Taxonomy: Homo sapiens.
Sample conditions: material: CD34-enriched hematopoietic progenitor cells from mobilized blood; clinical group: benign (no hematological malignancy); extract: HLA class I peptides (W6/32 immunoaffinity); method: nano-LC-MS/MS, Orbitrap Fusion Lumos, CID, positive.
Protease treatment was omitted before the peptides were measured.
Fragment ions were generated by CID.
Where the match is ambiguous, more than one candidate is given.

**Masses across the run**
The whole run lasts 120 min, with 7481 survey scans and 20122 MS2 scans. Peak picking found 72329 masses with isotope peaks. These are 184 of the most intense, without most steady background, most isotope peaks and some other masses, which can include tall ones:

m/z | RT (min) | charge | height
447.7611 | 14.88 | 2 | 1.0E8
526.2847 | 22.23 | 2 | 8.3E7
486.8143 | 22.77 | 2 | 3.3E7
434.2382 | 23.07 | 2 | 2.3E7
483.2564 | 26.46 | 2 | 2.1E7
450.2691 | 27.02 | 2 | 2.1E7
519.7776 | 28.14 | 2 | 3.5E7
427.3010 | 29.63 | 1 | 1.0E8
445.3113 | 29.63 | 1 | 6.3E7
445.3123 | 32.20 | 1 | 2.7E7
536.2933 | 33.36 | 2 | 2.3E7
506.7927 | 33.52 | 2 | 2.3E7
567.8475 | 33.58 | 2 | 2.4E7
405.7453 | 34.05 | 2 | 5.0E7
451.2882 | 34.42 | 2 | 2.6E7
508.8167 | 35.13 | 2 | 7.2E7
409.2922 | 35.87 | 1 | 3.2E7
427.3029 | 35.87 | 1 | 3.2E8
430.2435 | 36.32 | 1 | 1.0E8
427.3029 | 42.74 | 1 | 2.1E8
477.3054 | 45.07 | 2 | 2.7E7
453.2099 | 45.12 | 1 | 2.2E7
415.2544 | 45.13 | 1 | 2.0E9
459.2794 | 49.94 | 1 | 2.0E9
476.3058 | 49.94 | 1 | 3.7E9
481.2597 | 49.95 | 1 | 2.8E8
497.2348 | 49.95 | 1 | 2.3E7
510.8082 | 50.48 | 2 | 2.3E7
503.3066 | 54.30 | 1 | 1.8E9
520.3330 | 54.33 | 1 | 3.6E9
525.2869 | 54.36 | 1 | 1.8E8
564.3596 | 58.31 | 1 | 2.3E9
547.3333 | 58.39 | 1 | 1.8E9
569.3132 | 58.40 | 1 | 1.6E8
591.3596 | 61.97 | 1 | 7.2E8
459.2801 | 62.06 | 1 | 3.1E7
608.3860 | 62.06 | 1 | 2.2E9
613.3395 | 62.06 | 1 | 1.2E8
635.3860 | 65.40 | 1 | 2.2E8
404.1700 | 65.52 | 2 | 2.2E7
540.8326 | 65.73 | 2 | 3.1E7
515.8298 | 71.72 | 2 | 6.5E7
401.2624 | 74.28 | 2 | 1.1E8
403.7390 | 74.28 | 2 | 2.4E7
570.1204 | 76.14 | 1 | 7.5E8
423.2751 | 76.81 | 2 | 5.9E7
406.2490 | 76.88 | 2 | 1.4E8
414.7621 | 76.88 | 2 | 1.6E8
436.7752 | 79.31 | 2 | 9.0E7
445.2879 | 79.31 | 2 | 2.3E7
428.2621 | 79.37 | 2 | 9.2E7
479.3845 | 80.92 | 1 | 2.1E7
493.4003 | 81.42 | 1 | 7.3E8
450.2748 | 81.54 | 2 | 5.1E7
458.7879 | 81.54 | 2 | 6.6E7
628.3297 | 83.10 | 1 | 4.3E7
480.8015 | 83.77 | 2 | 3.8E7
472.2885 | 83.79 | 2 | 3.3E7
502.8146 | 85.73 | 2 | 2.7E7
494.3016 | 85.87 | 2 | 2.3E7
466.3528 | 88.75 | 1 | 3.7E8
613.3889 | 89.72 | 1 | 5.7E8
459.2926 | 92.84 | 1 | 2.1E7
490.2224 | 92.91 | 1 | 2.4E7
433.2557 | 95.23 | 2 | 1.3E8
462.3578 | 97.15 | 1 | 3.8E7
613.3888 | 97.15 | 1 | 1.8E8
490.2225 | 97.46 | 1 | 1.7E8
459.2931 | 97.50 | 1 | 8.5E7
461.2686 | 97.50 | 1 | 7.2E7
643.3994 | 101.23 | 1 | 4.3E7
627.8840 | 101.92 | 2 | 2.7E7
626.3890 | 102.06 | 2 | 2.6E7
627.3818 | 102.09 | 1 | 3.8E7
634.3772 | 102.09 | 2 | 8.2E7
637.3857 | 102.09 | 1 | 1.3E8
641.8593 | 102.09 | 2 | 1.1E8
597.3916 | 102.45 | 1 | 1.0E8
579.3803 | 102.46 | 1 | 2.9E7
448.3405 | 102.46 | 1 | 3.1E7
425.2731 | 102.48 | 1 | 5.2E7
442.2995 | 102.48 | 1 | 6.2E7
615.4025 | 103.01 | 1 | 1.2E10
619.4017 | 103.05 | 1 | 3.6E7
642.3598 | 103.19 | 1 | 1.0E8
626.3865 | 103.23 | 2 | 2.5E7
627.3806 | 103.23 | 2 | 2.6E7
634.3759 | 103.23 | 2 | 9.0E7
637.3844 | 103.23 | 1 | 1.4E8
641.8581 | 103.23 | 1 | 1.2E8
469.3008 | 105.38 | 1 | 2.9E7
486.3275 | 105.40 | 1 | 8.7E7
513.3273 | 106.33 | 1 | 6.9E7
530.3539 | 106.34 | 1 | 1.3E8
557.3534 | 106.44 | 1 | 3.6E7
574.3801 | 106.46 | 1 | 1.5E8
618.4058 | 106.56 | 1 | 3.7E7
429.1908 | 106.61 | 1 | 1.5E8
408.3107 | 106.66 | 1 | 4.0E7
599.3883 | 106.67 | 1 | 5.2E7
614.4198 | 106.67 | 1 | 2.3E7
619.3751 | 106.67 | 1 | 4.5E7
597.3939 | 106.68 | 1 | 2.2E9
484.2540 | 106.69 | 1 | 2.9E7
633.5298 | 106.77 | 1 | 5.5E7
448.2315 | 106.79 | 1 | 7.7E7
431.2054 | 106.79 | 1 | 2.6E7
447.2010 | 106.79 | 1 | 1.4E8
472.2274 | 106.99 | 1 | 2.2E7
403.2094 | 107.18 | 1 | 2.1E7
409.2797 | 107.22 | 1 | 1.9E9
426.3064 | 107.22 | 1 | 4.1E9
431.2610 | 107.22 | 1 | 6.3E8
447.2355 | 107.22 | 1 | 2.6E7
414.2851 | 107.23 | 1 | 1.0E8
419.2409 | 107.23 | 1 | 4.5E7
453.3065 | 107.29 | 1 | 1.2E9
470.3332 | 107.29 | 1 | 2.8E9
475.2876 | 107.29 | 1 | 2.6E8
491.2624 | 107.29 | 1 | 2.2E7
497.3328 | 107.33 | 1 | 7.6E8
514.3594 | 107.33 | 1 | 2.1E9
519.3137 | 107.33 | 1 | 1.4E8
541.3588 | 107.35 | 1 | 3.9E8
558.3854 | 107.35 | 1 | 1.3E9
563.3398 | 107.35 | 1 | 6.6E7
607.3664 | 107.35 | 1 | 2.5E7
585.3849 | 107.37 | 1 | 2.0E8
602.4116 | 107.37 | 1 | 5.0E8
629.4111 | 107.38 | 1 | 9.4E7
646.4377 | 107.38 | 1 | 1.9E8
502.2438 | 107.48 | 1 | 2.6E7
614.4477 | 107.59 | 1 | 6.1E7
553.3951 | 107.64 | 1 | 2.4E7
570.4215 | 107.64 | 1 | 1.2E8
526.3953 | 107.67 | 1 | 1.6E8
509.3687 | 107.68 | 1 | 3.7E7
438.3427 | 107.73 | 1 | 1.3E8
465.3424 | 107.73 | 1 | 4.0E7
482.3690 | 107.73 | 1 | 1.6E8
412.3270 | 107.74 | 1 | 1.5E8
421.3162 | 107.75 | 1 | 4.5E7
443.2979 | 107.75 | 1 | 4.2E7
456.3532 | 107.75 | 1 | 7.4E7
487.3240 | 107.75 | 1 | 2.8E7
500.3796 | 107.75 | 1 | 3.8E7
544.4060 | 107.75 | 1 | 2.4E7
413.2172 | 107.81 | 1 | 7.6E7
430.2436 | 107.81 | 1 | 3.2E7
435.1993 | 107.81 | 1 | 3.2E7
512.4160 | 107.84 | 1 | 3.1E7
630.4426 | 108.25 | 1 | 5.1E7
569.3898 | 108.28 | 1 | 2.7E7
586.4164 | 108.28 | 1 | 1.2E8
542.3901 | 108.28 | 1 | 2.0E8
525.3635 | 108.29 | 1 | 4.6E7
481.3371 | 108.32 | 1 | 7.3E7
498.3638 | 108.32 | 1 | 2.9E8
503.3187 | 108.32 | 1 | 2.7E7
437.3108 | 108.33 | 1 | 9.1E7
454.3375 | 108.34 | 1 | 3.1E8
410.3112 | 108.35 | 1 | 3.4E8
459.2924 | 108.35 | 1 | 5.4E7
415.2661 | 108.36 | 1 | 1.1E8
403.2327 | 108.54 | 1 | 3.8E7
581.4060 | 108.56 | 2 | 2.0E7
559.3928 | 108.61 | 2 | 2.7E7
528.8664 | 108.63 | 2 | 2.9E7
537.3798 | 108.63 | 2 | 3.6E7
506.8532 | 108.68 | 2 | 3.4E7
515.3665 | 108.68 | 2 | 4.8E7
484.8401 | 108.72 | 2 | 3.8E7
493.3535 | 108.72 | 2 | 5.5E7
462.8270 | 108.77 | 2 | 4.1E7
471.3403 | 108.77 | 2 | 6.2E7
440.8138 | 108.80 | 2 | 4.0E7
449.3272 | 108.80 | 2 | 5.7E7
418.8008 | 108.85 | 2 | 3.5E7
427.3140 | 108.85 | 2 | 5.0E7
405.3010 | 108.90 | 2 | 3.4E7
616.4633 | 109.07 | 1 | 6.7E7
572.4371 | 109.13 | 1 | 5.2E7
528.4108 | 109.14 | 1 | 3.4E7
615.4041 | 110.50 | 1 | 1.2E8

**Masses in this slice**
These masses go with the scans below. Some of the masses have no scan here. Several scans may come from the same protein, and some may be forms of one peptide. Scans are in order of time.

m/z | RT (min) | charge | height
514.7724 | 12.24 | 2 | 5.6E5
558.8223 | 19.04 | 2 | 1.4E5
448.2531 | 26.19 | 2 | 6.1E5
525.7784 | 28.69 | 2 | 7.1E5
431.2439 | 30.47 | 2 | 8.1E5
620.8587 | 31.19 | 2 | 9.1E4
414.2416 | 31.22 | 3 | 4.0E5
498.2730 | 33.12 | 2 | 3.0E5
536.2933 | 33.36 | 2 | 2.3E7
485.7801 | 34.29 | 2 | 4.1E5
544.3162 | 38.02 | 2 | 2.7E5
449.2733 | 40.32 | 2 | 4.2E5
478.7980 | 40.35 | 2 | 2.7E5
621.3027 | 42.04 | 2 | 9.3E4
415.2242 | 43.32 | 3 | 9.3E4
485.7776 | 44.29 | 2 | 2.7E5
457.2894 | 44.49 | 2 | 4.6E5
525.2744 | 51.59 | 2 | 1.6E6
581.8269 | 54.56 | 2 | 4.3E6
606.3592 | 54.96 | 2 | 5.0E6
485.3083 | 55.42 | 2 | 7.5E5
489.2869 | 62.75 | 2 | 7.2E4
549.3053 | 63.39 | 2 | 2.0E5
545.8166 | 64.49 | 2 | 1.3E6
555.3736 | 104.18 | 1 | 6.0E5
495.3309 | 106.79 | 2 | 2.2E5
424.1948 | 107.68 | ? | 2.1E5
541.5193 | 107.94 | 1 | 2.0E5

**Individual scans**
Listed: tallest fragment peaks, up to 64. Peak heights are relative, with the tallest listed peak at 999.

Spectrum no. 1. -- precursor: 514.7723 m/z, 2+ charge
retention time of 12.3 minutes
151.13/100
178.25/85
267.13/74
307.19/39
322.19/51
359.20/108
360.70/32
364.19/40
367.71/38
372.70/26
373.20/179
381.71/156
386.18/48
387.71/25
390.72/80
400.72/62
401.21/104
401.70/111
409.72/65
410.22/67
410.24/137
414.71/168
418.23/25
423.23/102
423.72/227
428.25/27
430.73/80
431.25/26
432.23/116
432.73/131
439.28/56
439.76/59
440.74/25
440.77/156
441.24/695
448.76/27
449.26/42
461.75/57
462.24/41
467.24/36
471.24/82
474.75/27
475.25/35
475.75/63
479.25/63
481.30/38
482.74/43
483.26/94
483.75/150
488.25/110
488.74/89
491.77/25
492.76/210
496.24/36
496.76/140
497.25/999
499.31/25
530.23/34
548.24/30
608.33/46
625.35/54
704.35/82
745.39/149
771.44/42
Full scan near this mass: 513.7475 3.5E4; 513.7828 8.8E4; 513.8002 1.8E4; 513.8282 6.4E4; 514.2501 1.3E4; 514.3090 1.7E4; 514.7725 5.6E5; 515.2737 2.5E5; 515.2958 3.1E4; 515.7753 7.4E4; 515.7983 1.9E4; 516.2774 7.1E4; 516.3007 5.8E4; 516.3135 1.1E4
Marked peaks: 267.13 y2 +TF, 548.24 y5 +SGH, 704.35 y6 +R, 430.73 y7++ +R, 479.25 y8++ +P, 481.30 b4, 625.35 b6 +SG, 381.71 b7++ +H, 432.23 b8++ +T, 386.18 y3-H2O, 530.23 y5-H2O, 307.19 b3-H2O, 608.33 b6-NH3, 745.39 b7-NH3, 372.70 b7-H2O++, 373.20 b7-NH3++, 423.23 b8-H2O++, 423.72 b8-NH3++
Peptide matches:
  APRRSGHTF - secure, 99%

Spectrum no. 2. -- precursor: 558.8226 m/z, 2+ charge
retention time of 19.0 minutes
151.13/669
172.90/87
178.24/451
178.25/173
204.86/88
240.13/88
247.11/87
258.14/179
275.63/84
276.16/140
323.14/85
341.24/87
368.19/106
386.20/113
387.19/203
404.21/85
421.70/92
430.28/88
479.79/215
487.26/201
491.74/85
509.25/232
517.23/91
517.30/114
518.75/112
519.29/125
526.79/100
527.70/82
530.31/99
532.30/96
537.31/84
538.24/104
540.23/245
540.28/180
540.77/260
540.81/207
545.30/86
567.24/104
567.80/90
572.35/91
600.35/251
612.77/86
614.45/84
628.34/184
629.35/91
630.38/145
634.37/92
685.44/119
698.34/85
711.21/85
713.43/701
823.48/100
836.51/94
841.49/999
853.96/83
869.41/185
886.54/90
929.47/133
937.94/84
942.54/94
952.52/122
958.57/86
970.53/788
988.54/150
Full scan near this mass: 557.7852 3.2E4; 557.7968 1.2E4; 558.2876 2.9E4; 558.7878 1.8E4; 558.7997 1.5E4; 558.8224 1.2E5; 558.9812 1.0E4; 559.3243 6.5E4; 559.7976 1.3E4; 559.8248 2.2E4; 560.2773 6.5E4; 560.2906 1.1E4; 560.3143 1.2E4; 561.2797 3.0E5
Marked peaks: 276.16 y2 +EK, 404.21 y3 +Q, 517.30 y4 +L, 630.38 y5 +I, 958.57 y8 +ATR, 479.79 y8++, 530.31 y9++ +T, 487.26 b5, 600.35 b6 +I, 713.43 b7 +L, 841.49 b8 +Q, 970.53 b9 +E, 258.14 y2-H2O, 386.20 y3-H2O, 387.19 y3-NH3, 823.48 b8-H2O, 952.52 b9-H2O, 572.35 a6, 685.44 a7
Peptide matches:
  GTATRILQEK - secure, 98%

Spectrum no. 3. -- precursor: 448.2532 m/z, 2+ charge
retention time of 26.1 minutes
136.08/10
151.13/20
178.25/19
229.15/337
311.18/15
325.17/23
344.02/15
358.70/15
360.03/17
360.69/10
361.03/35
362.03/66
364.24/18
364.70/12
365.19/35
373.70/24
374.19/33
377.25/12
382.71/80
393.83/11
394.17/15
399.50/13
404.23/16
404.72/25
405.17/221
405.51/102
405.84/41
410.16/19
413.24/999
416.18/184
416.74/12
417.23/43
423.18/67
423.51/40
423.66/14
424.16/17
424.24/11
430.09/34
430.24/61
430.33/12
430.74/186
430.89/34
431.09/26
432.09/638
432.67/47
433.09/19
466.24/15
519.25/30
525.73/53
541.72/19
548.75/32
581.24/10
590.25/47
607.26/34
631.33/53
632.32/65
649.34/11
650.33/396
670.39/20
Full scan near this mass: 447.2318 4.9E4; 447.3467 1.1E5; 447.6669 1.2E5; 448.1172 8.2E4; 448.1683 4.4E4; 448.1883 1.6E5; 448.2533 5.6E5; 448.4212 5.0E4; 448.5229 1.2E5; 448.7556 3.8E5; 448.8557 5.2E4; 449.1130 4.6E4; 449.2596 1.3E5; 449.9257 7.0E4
Marked peaks: 229.15 y2 +PL, 413.24 y4 +PS, 670.39 y6 +RT, 382.71 b7++, 365.19 b3-NH3, 466.24 b4-NH3, 649.34 b6-H2O, 650.33 b6-NH3, 325.17 b6-H2O++, 373.70 b7-H2O++, 374.19 b7-NH3++
Peptide matches:
  QPRTPSPL - probable, 90%

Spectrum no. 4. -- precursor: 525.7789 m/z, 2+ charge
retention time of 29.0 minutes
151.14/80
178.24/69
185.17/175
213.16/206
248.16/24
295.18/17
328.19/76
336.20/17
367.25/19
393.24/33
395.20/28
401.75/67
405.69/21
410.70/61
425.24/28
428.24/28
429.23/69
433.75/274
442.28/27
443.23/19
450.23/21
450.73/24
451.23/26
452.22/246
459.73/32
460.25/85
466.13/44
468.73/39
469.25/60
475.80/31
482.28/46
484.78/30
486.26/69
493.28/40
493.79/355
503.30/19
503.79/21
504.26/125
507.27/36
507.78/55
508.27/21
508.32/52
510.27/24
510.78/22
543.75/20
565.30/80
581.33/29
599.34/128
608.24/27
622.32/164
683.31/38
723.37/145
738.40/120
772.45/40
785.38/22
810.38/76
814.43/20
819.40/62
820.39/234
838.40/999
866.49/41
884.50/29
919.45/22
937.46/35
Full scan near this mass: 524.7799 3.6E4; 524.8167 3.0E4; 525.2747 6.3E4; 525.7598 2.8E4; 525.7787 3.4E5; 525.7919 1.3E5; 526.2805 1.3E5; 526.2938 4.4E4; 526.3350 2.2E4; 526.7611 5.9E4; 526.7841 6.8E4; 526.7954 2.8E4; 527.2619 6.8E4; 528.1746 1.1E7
Marked peaks: 248.16 y2 +TK, 395.20 y3 +M[+15.9949], 452.22 y4 +G, 565.30 y5 +I, 622.32 y6 +G, 723.37 y7 +T, 838.40 y8 +D, 937.46 y9 +V, 213.16 b2 +IV, 328.19 b3 +D, 429.23 b4 +T, 486.26 b5 +G, 599.34 b6 +I, 820.39 y8-H2O, 410.70 y8-H2O++, 581.33 b6-H2O, 785.38 b8-H2O, 185.17 a2
Peptide matches:
  IVDTGIGM[+15.9949]TK - uncertain, 50%
  LVDTGIGM[+15.9949]TK - uncertain, 50%

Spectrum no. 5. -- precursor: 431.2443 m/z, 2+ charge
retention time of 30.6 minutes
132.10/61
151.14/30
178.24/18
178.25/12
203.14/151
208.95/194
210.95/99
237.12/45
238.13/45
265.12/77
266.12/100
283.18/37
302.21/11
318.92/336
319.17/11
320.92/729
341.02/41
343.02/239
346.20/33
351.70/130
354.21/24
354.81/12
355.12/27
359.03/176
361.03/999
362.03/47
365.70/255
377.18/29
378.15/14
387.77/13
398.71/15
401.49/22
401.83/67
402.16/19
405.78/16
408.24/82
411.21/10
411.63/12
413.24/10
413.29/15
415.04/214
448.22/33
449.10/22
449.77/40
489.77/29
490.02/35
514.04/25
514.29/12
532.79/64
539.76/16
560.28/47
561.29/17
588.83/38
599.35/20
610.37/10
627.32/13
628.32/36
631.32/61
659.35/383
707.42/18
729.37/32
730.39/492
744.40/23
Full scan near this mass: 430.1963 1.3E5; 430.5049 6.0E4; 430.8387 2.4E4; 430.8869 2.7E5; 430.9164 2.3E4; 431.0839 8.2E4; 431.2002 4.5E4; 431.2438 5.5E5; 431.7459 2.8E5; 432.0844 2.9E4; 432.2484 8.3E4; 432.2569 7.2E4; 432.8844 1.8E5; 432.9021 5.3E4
Marked peaks: 132.10 y1 +L, 203.14 y2 +A, 302.21 y3 +V, 283.18 b3 +GPK, 560.28 b6 +GGY, 659.35 b7 +V, 730.39 b8 +A, 365.70 b8++, 377.18 int GGYV
Peptide matches:
  GPKGGYVAL - secure, 99%

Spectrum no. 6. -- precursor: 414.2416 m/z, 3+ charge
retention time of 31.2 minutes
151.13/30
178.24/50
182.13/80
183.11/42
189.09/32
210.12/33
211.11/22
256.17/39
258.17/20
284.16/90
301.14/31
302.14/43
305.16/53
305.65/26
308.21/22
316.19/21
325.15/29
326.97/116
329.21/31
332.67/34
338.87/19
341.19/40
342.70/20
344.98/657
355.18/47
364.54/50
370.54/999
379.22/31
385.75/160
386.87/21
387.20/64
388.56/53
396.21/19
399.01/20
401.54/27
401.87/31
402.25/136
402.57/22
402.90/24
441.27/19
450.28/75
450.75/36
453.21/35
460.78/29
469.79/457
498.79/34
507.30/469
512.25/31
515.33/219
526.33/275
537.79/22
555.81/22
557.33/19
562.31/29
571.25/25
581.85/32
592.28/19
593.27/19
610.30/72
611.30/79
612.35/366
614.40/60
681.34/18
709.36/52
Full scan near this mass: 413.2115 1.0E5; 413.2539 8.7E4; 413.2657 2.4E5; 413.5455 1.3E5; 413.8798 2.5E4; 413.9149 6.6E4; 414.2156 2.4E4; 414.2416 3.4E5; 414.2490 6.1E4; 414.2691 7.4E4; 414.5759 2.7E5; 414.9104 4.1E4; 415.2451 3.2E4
Marked peaks: 402.25 y3 +NRL, 515.33 y4 +L, 258.17 y4++, 614.40 y5 +V, 385.75 y6++ +R, 450.28 y7++ +E, 507.30 y8++ +N, 441.27 y7-H2O++, 498.79 y8-NH3++, 210.12 b2-H2O, 211.11 b2-NH3, 325.15 b3-NH3, 453.21 b4-H2O, 610.30 b5-NH3, 305.16 b5-H2O++, 305.65 b5-NH3++, 709.36 b6-NH3, 355.18 b6-NH3++
Peptide matches:
  QVNERVLNRL - secure, 99%

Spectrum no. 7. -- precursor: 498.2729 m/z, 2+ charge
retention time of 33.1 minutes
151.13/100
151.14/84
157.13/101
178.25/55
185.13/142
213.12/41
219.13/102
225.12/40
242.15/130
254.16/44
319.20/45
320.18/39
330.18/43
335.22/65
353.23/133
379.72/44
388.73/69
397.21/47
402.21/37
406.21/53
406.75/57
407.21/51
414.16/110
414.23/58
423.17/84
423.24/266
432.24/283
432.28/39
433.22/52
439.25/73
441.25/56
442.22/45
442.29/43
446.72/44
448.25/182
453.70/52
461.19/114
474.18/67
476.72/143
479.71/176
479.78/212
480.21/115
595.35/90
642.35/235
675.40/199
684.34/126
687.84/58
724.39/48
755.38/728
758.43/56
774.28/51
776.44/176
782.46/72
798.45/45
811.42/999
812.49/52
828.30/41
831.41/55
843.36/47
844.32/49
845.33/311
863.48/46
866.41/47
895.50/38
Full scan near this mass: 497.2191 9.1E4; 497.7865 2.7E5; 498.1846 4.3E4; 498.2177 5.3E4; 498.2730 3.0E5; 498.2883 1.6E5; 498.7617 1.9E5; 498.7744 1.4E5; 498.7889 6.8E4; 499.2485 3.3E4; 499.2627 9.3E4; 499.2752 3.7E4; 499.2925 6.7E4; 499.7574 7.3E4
Marked peaks: 319.20 y3 +ATK, 432.28 y4 +I, 595.35 y5 +Y, 724.39 y6 +E, 811.42 y7 +S, 406.21 y7++, 185.13 b2 +AI, 397.21 y7-H2O++, 157.13 a2
Peptide matches:
  AISEYIATK - secure, 99%
Probable co-eluting peptide: VPRPPQTSL, charge 2, m/z 497.79; its peaks: 219.13 y2, 320.18 y3, 353.23 b3, 642.35 y6, 675.40 b6, 776.44 b7, 798.45 y7, 863.48 b8, 895.50 y8

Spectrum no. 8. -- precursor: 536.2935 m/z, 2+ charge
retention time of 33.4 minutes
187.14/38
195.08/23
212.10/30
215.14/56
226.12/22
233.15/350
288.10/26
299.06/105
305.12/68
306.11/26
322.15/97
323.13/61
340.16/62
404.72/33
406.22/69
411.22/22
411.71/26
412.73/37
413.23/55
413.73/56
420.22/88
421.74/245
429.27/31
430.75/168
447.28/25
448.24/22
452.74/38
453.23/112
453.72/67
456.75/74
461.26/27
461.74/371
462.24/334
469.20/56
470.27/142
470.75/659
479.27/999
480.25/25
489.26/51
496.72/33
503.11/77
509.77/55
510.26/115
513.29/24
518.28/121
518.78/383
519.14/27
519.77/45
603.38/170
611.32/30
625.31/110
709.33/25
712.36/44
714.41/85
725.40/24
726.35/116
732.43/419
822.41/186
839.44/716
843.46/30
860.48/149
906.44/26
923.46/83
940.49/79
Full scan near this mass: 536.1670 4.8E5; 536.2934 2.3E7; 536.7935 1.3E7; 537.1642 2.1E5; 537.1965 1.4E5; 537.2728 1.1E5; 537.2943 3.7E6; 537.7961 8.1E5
Marked peaks: 233.15 y2 +TL, 447.28 y4 +TL, 603.38 y5 +R, 732.43 y6 +E, 860.48 y7 +Q, 430.75 y7++, 479.27 y8++ +P, 212.10 b2 +NP, 340.16 b3 +Q, 469.20 b4 +E, 625.31 b5 +R, 726.35 b6 +T, 839.44 b7 +L, 420.22 b7++, 940.49 b8 +T, 470.75 b8++, 215.14 y2-H2O, 429.27 y4-H2O, 714.41 y6-H2O, 843.46 y7-NH3, 421.74 y7-H2O++, 470.27 y8-H2O++, 195.08 b2-NH3, 322.15 b3-H2O, 323.13 b3-NH3, 709.33 b6-NH3, 822.41 b7-NH3, 411.22 b7-H2O++, 411.71 b7-NH3++, 923.46 b8-NH3, 461.74 b8-H2O++, 462.24 b8-NH3++, 226.12 int PQ, 725.40 int PQERTL
Peptide matches:
  NPQERTLTL - secure, 99%

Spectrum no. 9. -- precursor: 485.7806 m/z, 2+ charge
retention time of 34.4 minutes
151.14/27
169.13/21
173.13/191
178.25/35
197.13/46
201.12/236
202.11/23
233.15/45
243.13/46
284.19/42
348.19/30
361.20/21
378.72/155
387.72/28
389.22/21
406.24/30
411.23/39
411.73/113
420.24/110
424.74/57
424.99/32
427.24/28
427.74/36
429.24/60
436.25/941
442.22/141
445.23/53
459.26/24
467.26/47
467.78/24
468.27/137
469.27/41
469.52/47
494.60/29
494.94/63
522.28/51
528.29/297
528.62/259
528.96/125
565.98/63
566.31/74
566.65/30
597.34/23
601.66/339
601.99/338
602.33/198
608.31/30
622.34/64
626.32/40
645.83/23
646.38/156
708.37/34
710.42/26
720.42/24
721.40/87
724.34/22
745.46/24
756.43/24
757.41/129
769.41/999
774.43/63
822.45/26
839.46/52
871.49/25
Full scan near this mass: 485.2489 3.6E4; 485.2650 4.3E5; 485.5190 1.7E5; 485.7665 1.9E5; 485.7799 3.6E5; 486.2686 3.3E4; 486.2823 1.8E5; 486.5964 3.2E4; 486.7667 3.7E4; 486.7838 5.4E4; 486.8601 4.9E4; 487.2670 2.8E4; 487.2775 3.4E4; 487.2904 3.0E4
Marked peaks: 646.38 y6, 774.43 y7 +Q, 387.72 y7++, 871.49 y8 +P, 436.25 y8++, 197.13 b2 +VP, 597.34 b6, 710.42 b7 +L, 839.46 b8 +E, 420.24 b8++, 243.13 y2-H2O, 756.43 y7-H2O, 757.41 y7-NH3, 378.72 y7-H2O++, 427.24 y8-H2O++, 427.74 y8-NH3++, 411.23 b8-H2O++, 411.73 b8-NH3++, 169.13 a2
Peptide matches:
  VPQGSKLEL - secure, 99%

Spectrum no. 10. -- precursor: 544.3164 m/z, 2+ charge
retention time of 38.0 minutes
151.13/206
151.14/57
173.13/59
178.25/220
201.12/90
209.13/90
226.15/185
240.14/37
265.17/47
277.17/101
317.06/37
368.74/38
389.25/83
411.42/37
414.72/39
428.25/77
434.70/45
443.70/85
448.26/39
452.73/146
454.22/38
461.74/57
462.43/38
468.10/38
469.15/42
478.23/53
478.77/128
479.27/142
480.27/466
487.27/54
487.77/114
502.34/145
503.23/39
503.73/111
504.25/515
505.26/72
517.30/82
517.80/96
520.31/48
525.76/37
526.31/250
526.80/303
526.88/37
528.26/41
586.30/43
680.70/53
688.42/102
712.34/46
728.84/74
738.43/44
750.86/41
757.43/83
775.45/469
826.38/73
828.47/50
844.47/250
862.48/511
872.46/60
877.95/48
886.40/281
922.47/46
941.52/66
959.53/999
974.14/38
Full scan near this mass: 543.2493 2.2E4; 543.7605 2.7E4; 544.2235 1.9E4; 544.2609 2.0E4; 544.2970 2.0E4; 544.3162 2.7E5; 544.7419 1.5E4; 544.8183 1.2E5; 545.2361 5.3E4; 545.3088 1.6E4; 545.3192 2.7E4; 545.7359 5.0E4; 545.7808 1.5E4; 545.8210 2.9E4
Marked peaks: 389.25 y3 +RTL, 502.34 y4 +L, 688.42 y5 +W, 775.45 y6 +S, 862.48 y7 +S, 959.53 y8 +P, 480.27 y8++, 226.15 b2 +KP, 586.30 b5 +SSW, 428.25 b7++ +LR, 478.77 b8++ +T, 757.43 y6-H2O, 844.47 y7-H2O, 941.52 y8-H2O, 209.13 b2-NH3
Peptide matches:
  KPSSWLRTL - secure, 99%

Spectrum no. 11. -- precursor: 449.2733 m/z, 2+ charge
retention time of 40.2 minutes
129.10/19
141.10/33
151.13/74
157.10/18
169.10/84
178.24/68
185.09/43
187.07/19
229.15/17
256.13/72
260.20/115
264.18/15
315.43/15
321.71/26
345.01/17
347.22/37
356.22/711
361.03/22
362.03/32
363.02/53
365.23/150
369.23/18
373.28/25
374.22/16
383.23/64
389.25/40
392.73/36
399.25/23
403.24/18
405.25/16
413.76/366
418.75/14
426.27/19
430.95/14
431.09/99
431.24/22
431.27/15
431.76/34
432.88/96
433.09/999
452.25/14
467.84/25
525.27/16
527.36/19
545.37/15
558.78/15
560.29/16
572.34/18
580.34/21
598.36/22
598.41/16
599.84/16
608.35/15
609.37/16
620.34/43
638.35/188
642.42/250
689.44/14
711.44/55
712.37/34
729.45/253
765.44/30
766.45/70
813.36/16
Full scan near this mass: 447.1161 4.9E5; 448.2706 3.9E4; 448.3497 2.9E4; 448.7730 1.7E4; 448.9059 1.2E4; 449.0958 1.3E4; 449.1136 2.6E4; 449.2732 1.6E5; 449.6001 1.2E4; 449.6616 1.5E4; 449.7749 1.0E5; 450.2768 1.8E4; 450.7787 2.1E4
Marked peaks: 260.20 y2 +KL, 373.28 y3 +L, 545.37 y5 +TA, 642.42 y6 +P, 321.71 y6++, 729.45 y7 +S, 365.23 y7++, 413.76 y8++ +P, 169.10 b2 +AP, 256.13 b3 +S, 525.27 b6 +PTA, 638.35 b7 +L, 766.45 b8 +K, 527.36 y5-H2O, 264.18 y5-H2O++, 711.44 y7-H2O, 356.22 y7-H2O++, 620.34 b7-H2O, 141.10 a2, 157.10 int PS-CO, 185.09 int PS
Peptide matches:
  APSPTALKL - secure, 99%

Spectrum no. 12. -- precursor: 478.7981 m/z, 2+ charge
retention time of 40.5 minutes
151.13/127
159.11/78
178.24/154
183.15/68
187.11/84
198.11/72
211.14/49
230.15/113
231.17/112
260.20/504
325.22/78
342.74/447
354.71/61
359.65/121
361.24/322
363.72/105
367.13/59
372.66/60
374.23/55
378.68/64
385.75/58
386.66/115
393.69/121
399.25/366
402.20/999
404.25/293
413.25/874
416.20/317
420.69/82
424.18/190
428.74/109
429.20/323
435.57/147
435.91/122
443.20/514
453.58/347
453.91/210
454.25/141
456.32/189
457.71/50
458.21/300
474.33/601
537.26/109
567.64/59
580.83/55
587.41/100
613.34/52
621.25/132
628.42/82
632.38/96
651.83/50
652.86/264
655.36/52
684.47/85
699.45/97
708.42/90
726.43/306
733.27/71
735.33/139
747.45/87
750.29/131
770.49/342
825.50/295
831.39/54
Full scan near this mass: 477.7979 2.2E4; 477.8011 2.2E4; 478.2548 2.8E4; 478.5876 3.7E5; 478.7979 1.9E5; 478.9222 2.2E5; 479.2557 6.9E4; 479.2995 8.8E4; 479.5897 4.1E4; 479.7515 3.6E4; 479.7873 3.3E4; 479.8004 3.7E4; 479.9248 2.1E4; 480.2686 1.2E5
Marked peaks: 231.17 y2 +VL, 628.42 y5 +QRL, 699.45 y6 +A, 770.49 y7 +A, 385.75 y7++, 187.11 b2 +SV, 613.34 b6, 726.43 b7 +L, 363.72 b7++, 825.50 b8 +V, 413.25 b8++, 708.42 b7-H2O, 354.71 b7-H2O++, 404.25 b8-H2O++, 159.11 a2, 230.15 a3
Peptide matches:
  SVAAQRLVL - secure, 99%

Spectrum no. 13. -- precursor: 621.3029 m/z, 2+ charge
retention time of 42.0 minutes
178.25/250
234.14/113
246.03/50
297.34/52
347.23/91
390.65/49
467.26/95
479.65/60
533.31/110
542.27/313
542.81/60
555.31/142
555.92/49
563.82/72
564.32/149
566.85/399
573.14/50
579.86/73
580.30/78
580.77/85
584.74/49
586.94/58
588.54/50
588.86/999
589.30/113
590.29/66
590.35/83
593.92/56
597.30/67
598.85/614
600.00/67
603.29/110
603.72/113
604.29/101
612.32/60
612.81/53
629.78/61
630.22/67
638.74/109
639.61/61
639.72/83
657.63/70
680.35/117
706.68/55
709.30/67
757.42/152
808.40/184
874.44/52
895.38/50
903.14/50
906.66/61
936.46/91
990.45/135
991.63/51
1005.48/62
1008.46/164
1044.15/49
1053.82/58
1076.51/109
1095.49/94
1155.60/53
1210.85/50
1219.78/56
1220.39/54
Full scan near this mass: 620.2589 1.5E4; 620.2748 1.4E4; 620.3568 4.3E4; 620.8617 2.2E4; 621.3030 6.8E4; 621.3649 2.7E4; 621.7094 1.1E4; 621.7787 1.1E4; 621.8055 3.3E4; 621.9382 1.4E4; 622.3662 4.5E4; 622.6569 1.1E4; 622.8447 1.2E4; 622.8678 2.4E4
Marked peaks: 234.14 y2 +SK, 347.23 y3 +I, 533.31 y4 +W, 680.35 y5 +M[+15.9949], 808.40 y6 +Q, 936.46 y7 +Q, 542.27 y8++ +F, 709.30 b6, 895.38 b7 +W, 1008.46 b8 +I, 1095.49 b9 +S, 990.45 b8-H2O, 589.30 prec-CH4SO++
Peptide matches:
  GTFQQM[+15.9949]WISK - secure, 99%

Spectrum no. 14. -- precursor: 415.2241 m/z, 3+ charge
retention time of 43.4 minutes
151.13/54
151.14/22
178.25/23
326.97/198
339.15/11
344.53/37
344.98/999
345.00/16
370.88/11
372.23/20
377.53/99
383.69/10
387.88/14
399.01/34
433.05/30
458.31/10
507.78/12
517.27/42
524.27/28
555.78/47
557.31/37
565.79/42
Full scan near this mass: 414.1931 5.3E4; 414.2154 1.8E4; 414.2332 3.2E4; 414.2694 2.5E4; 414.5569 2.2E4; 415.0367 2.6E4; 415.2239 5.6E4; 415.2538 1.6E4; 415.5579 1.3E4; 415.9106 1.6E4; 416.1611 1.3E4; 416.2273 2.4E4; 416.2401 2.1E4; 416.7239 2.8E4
Marked peaks: 517.27 y9++, 565.79 y10++ +P, 377.53 y10+++
Peptide matches:
  LPFGSSPHRVF - uncertain, 60%

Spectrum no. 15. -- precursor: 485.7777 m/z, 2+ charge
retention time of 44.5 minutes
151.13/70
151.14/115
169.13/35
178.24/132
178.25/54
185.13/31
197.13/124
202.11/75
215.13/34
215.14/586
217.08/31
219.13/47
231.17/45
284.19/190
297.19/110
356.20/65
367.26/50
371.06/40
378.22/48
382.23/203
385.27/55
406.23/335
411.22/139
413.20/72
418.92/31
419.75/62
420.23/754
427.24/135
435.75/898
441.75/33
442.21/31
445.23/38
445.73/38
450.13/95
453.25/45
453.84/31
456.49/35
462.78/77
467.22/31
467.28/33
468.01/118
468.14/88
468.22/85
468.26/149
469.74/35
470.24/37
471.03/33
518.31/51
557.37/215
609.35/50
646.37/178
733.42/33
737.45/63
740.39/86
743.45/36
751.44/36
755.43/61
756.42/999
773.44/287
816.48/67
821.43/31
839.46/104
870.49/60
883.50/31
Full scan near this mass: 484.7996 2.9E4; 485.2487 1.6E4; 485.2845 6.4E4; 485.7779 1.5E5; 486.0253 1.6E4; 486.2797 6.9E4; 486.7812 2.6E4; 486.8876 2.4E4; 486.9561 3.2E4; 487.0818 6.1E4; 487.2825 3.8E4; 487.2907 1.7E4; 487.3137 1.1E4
Marked peaks: 231.17 y2 +VL, 518.31 y4 +RM, 646.37 y5 +Q, 816.48 y7 +GL, 453.25 b5, 609.35 b6 +R, 740.39 b7 +M, 839.46 b8 +V, 420.23 b8++, 411.22 b8-H2O++
Peptide matches:
  GPGLQRMVL - secure, 99%
Probable co-eluting peptide: VPSEPKLSL, charge 2, m/z 485.28; its peaks: 197.13 b2, 219.13 y2, 413.20 b4, 557.37 y5, 751.44 b7, 773.44 y7, 870.49 y8

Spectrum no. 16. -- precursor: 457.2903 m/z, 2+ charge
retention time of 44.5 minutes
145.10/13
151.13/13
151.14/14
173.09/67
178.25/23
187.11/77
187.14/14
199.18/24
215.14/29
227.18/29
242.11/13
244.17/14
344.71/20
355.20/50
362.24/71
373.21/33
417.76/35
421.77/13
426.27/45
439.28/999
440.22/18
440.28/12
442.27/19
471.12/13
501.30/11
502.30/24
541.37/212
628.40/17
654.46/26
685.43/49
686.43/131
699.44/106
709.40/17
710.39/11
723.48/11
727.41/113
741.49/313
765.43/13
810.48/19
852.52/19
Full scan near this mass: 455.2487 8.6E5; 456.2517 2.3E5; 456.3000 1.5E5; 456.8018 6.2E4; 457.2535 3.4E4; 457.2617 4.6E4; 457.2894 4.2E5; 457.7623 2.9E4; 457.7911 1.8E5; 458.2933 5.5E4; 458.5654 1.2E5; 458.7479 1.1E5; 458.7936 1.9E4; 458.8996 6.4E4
Marked peaks: 244.17 y2 +PK, 541.37 y5 +ALL, 628.40 y6 +S, 699.44 y7 +A, 215.14 b2 +LT, 373.21 b4 +AS, 355.20 b4-H2O, 187.14 a2
Peptide matches:
  LTASALLPK - probable, 85%
  ATSIPAILK - outside chance, 10%

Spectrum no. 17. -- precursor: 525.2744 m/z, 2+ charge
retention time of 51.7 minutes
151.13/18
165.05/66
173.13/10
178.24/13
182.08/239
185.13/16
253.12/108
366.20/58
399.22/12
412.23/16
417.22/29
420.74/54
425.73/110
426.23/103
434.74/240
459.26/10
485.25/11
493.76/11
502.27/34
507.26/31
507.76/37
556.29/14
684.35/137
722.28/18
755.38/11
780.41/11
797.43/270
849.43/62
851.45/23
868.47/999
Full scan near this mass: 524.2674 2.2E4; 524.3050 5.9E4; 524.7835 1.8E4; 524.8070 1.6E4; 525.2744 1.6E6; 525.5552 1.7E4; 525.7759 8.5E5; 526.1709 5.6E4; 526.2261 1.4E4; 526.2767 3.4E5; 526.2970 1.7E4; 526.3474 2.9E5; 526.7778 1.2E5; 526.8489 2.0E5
Marked peaks: 182.08 y1 +Y, 253.12 y2 +A, 366.20 y3 +L, 849.43 y7, 485.25 b4, 556.29 b5 +A, 684.35 b6 +Q, 797.43 b7 +L, 399.22 b7++, 868.47 b8 +A, 434.74 b8++, 851.45 b8-NH3, 425.73 b8-H2O++, 426.23 b8-NH3++, 173.13 a2, 185.13 int LA
Peptide matches:
  SLFHAQLAY - secure, 99%

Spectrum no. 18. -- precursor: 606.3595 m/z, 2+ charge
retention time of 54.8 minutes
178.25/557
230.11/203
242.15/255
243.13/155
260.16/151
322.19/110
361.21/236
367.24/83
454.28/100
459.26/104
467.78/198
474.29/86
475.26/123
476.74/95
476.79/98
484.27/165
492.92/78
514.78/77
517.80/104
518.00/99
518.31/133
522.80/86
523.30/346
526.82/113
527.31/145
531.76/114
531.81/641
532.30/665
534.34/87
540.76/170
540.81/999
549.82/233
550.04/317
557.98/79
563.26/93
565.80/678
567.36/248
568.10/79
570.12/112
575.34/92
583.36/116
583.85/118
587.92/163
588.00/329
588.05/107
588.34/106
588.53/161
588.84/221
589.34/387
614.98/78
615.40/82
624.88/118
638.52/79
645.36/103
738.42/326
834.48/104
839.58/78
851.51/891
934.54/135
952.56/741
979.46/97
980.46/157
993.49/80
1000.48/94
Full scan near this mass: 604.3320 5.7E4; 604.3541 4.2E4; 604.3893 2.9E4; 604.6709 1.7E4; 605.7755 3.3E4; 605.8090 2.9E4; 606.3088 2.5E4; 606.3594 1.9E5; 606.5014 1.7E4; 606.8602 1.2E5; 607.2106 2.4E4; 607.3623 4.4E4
Marked peaks: 260.16 y2 +QL, 361.21 y3 +T, 474.29 y4 +L, 645.36 y6 +GN, 549.82 y10++, 367.24 b3 +LPR, 454.28 b4 +S, 567.36 b5 +I, 738.42 b7 +GN, 851.51 b8 +L, 952.56 b9 +T, 476.79 b9++, 540.81 b10++ +Q, 242.15 y2-H2O, 243.13 y2-NH3, 834.48 b8-NH3, 934.54 b9-H2O, 467.78 b9-H2O++, 531.81 b10-H2O++, 532.30 b10-NH3++, 230.11 int TQ
Peptide matches:
  LPRSIGNLTQL - secure, 99%

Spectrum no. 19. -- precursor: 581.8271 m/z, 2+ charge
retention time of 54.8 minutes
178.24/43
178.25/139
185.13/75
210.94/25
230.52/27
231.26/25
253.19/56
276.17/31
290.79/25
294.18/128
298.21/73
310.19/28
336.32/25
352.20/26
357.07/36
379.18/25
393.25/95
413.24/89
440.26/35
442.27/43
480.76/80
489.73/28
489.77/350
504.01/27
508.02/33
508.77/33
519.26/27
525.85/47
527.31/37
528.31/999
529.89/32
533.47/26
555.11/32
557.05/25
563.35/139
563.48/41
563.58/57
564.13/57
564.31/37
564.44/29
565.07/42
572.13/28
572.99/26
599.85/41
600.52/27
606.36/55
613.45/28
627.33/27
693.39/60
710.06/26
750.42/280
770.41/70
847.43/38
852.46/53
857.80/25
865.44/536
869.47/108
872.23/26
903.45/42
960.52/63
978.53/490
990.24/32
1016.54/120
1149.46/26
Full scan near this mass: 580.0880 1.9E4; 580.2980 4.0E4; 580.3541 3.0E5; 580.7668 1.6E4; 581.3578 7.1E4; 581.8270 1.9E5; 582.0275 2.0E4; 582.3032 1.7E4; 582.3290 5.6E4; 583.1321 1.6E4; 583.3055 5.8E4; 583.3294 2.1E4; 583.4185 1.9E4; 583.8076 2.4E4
Marked peaks: 294.18 y2 +FK, 393.25 y3 +V, 606.36 y5 +NV, 693.39 y6 +S, 750.42 y7 +G, 865.44 y8 +D, 978.53 y9 +L, 489.77 y9++, 185.13 b2 +AL, 298.21 b3 +L, 413.24 b4 +D, 770.41 b8, 869.47 b9 +V, 1016.54 b10 +F, 276.17 y2-H2O, 847.43 y8-H2O, 960.52 y9-H2O, 480.76 y9-H2O++
Peptide matches:
  ALLDGSNVVFK - secure, 99%

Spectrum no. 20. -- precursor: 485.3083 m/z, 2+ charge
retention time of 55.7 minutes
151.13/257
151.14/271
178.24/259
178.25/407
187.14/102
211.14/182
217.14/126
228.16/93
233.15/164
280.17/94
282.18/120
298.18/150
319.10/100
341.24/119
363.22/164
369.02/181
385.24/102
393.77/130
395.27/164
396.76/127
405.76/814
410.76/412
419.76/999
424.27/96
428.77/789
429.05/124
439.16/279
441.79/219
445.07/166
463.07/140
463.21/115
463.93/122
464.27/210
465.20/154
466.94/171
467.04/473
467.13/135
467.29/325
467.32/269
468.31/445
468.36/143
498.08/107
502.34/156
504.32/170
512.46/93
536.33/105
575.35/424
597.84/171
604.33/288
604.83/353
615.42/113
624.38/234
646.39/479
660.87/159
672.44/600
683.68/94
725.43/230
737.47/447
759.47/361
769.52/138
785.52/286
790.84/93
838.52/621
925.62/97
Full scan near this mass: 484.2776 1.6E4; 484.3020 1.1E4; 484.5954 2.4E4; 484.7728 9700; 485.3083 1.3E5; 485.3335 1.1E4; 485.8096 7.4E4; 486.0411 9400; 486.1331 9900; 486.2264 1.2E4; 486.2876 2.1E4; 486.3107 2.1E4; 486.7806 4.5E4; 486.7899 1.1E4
Marked peaks: 502.34 y4, 615.42 y5 +L, 672.44 y6 +G, 785.52 y7 +L, 441.79 y8++ +P, 298.18 b3 +SPL, 624.38 b6 +GLR, 725.43 b7 +T, 363.22 b7++, 838.52 b8 +I, 419.76 b8++, 280.17 b3-H2O, 410.76 b8-H2O++
Peptide matches:
  SPLGLRTII - secure, 99%

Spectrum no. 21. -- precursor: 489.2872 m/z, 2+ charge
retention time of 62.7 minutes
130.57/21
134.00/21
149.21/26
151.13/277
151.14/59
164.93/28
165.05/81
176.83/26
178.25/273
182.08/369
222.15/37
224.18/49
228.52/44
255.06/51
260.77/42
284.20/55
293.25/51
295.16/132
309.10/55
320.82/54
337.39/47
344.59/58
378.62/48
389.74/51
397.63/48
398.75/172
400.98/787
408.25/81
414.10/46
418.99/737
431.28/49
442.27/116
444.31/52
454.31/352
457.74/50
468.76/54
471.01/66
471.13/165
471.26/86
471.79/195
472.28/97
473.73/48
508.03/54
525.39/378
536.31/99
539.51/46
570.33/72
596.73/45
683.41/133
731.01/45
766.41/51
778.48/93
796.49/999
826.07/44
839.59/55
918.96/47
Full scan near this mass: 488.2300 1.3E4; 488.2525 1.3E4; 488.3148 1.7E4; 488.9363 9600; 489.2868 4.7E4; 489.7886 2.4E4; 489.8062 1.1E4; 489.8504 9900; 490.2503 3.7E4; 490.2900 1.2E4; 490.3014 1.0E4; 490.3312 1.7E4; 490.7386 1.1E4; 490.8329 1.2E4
Marked peaks: 182.08 y1 +Y, 295.16 y2 +L, 408.25 y3 +L, 536.31 y4 +Q, 284.20 b3 +VLA, 442.27 b5 +GT, 570.33 b6 +Q, 683.41 b7 +L, 796.49 b8 +L, 778.48 b8-H2O
Peptide matches:
  VLAGTQLLY - probable, 90%

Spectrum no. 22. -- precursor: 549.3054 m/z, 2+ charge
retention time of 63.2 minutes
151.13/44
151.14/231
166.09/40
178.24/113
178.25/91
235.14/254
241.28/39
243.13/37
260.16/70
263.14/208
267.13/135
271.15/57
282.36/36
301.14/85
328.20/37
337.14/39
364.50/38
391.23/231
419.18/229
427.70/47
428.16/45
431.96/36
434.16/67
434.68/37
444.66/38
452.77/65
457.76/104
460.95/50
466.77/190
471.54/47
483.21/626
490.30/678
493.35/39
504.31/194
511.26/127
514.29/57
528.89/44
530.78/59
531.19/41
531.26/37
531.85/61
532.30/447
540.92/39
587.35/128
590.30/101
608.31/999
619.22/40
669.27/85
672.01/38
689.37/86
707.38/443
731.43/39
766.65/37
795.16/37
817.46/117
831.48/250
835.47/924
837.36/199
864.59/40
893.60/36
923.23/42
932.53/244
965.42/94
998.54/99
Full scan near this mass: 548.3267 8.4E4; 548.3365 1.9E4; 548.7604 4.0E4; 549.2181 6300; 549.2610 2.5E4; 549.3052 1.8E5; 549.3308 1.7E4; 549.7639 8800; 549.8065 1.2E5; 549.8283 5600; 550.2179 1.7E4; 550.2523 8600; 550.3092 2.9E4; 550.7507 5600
Marked peaks: 166.09 y1 +F, 267.13 y2 +T, 511.26 y4 +PF, 608.31 y5 +P, 707.38 y6 +V, 835.47 y7 +K, 998.54 y8 +Y, 263.14 b2 +VY, 391.23 b3 +K, 490.30 b4 +V, 587.35 b5 +P, 831.48 b7 +PF, 932.53 b8 +T, 466.77 b8++, 590.30 y5-H2O, 689.37 y6-H2O, 817.46 y7-H2O, 457.76 b8-H2O++, 235.14 a2
Peptide matches:
  VYKVPPFTF - secure, 99%

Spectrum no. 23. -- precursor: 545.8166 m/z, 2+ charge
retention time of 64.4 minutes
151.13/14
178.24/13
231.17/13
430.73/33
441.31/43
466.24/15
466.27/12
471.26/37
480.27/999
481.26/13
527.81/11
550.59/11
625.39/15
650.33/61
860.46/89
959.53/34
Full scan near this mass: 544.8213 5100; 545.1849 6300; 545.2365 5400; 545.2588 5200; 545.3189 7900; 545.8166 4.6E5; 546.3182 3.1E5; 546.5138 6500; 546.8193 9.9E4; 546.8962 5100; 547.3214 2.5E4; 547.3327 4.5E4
Marked peaks: 231.17 y2 +VL, 441.31 y4 +PL, 625.39 y6 +PS, 466.24 b4, 650.33 b6 +PS, 860.46 b8 +PL, 430.73 b8++, 959.53 b9 +V, 480.27 b9++, 471.26 b9-H2O++
Peptide matches:
  [-17.0265]-QPRTPSPLVL - probable, 90%

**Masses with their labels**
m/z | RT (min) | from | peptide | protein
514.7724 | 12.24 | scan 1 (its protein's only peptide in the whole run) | APRRSGHTF | PPP1R18 (rests on one peptide)
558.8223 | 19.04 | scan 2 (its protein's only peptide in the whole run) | GTATRILQEK | CTR9 (rests on one peptide)
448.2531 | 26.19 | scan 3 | QPRTPSPL | LSP1
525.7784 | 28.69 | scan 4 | IVDTGIGM[+15.9949]TK (I or L uncertain) | HSP90AB1 (or a close relative)
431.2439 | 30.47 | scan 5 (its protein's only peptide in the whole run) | GPKGGYVAL | MAMDC2 (rests on one peptide)
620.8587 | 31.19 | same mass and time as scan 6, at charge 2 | QVNERVLNRL | TFPT
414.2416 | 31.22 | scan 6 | QVNERVLNRL | TFPT
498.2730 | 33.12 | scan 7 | AISEYIATK | MSH2
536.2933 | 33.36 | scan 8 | NPQERTLTL | HSP90AB1
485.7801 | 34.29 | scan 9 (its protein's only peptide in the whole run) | VPQGSKLEL | GINS3 (rests on one peptide)
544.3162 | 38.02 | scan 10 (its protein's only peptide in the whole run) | KPSSWLRTL | SKI (rests on one peptide)
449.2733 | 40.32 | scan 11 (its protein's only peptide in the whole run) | APSPTALKL | EPC2 (rests on one peptide)
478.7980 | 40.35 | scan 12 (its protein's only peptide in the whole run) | SVAAQRLVL | RGS14 (rests on one peptide)
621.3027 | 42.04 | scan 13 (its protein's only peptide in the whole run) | GTFQQM[+15.9949]WISK | ACTL6A (or a close relative) (rests on one peptide)
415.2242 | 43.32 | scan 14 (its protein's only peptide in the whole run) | LPFGSSPHRVF (uncertain) | OSTM1, if the peptide is right (rests on one peptide)
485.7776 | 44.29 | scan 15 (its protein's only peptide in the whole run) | GPGLQRMVL | OPA1 (rests on one peptide)
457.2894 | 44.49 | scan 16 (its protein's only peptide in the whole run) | LTASALLPK | ASNSD1 (rests on one peptide)
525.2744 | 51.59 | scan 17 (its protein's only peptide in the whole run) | SLFHAQLAY | PPP2R5E (rests on one peptide)
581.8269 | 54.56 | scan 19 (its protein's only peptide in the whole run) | ALLDGSNVVFK | PFDN6 (rests on one peptide)
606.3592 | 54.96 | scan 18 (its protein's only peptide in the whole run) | LPRSIGNLTQL | LRSAM1 (rests on one peptide)
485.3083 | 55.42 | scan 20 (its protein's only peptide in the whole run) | SPLGLRTII | UTP25 (rests on one peptide)
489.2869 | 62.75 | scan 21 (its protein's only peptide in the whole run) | VLAGTQLLY | TRIB3 (rests on one peptide)
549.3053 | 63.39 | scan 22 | VYKVPPFTF | CAVIN1
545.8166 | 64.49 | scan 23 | [-17.0265]-QPRTPSPLVL | LSP1
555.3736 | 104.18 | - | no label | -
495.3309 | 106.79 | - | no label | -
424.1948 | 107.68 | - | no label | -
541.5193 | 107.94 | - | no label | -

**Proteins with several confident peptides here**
- Scans 3 and 23: 2 peptides of Lymphocyte-specific protein 1 (LSP1, P33241). These scans cover residues 172-181 of its 339 residues.
- Scans 4 and 8: 2 peptides of Heat shock protein HSP 90-beta (HSP90AB1, P08238). These scans cover residues 78-95 of its 724 residues. 1 of the peptides could also come from a close relative.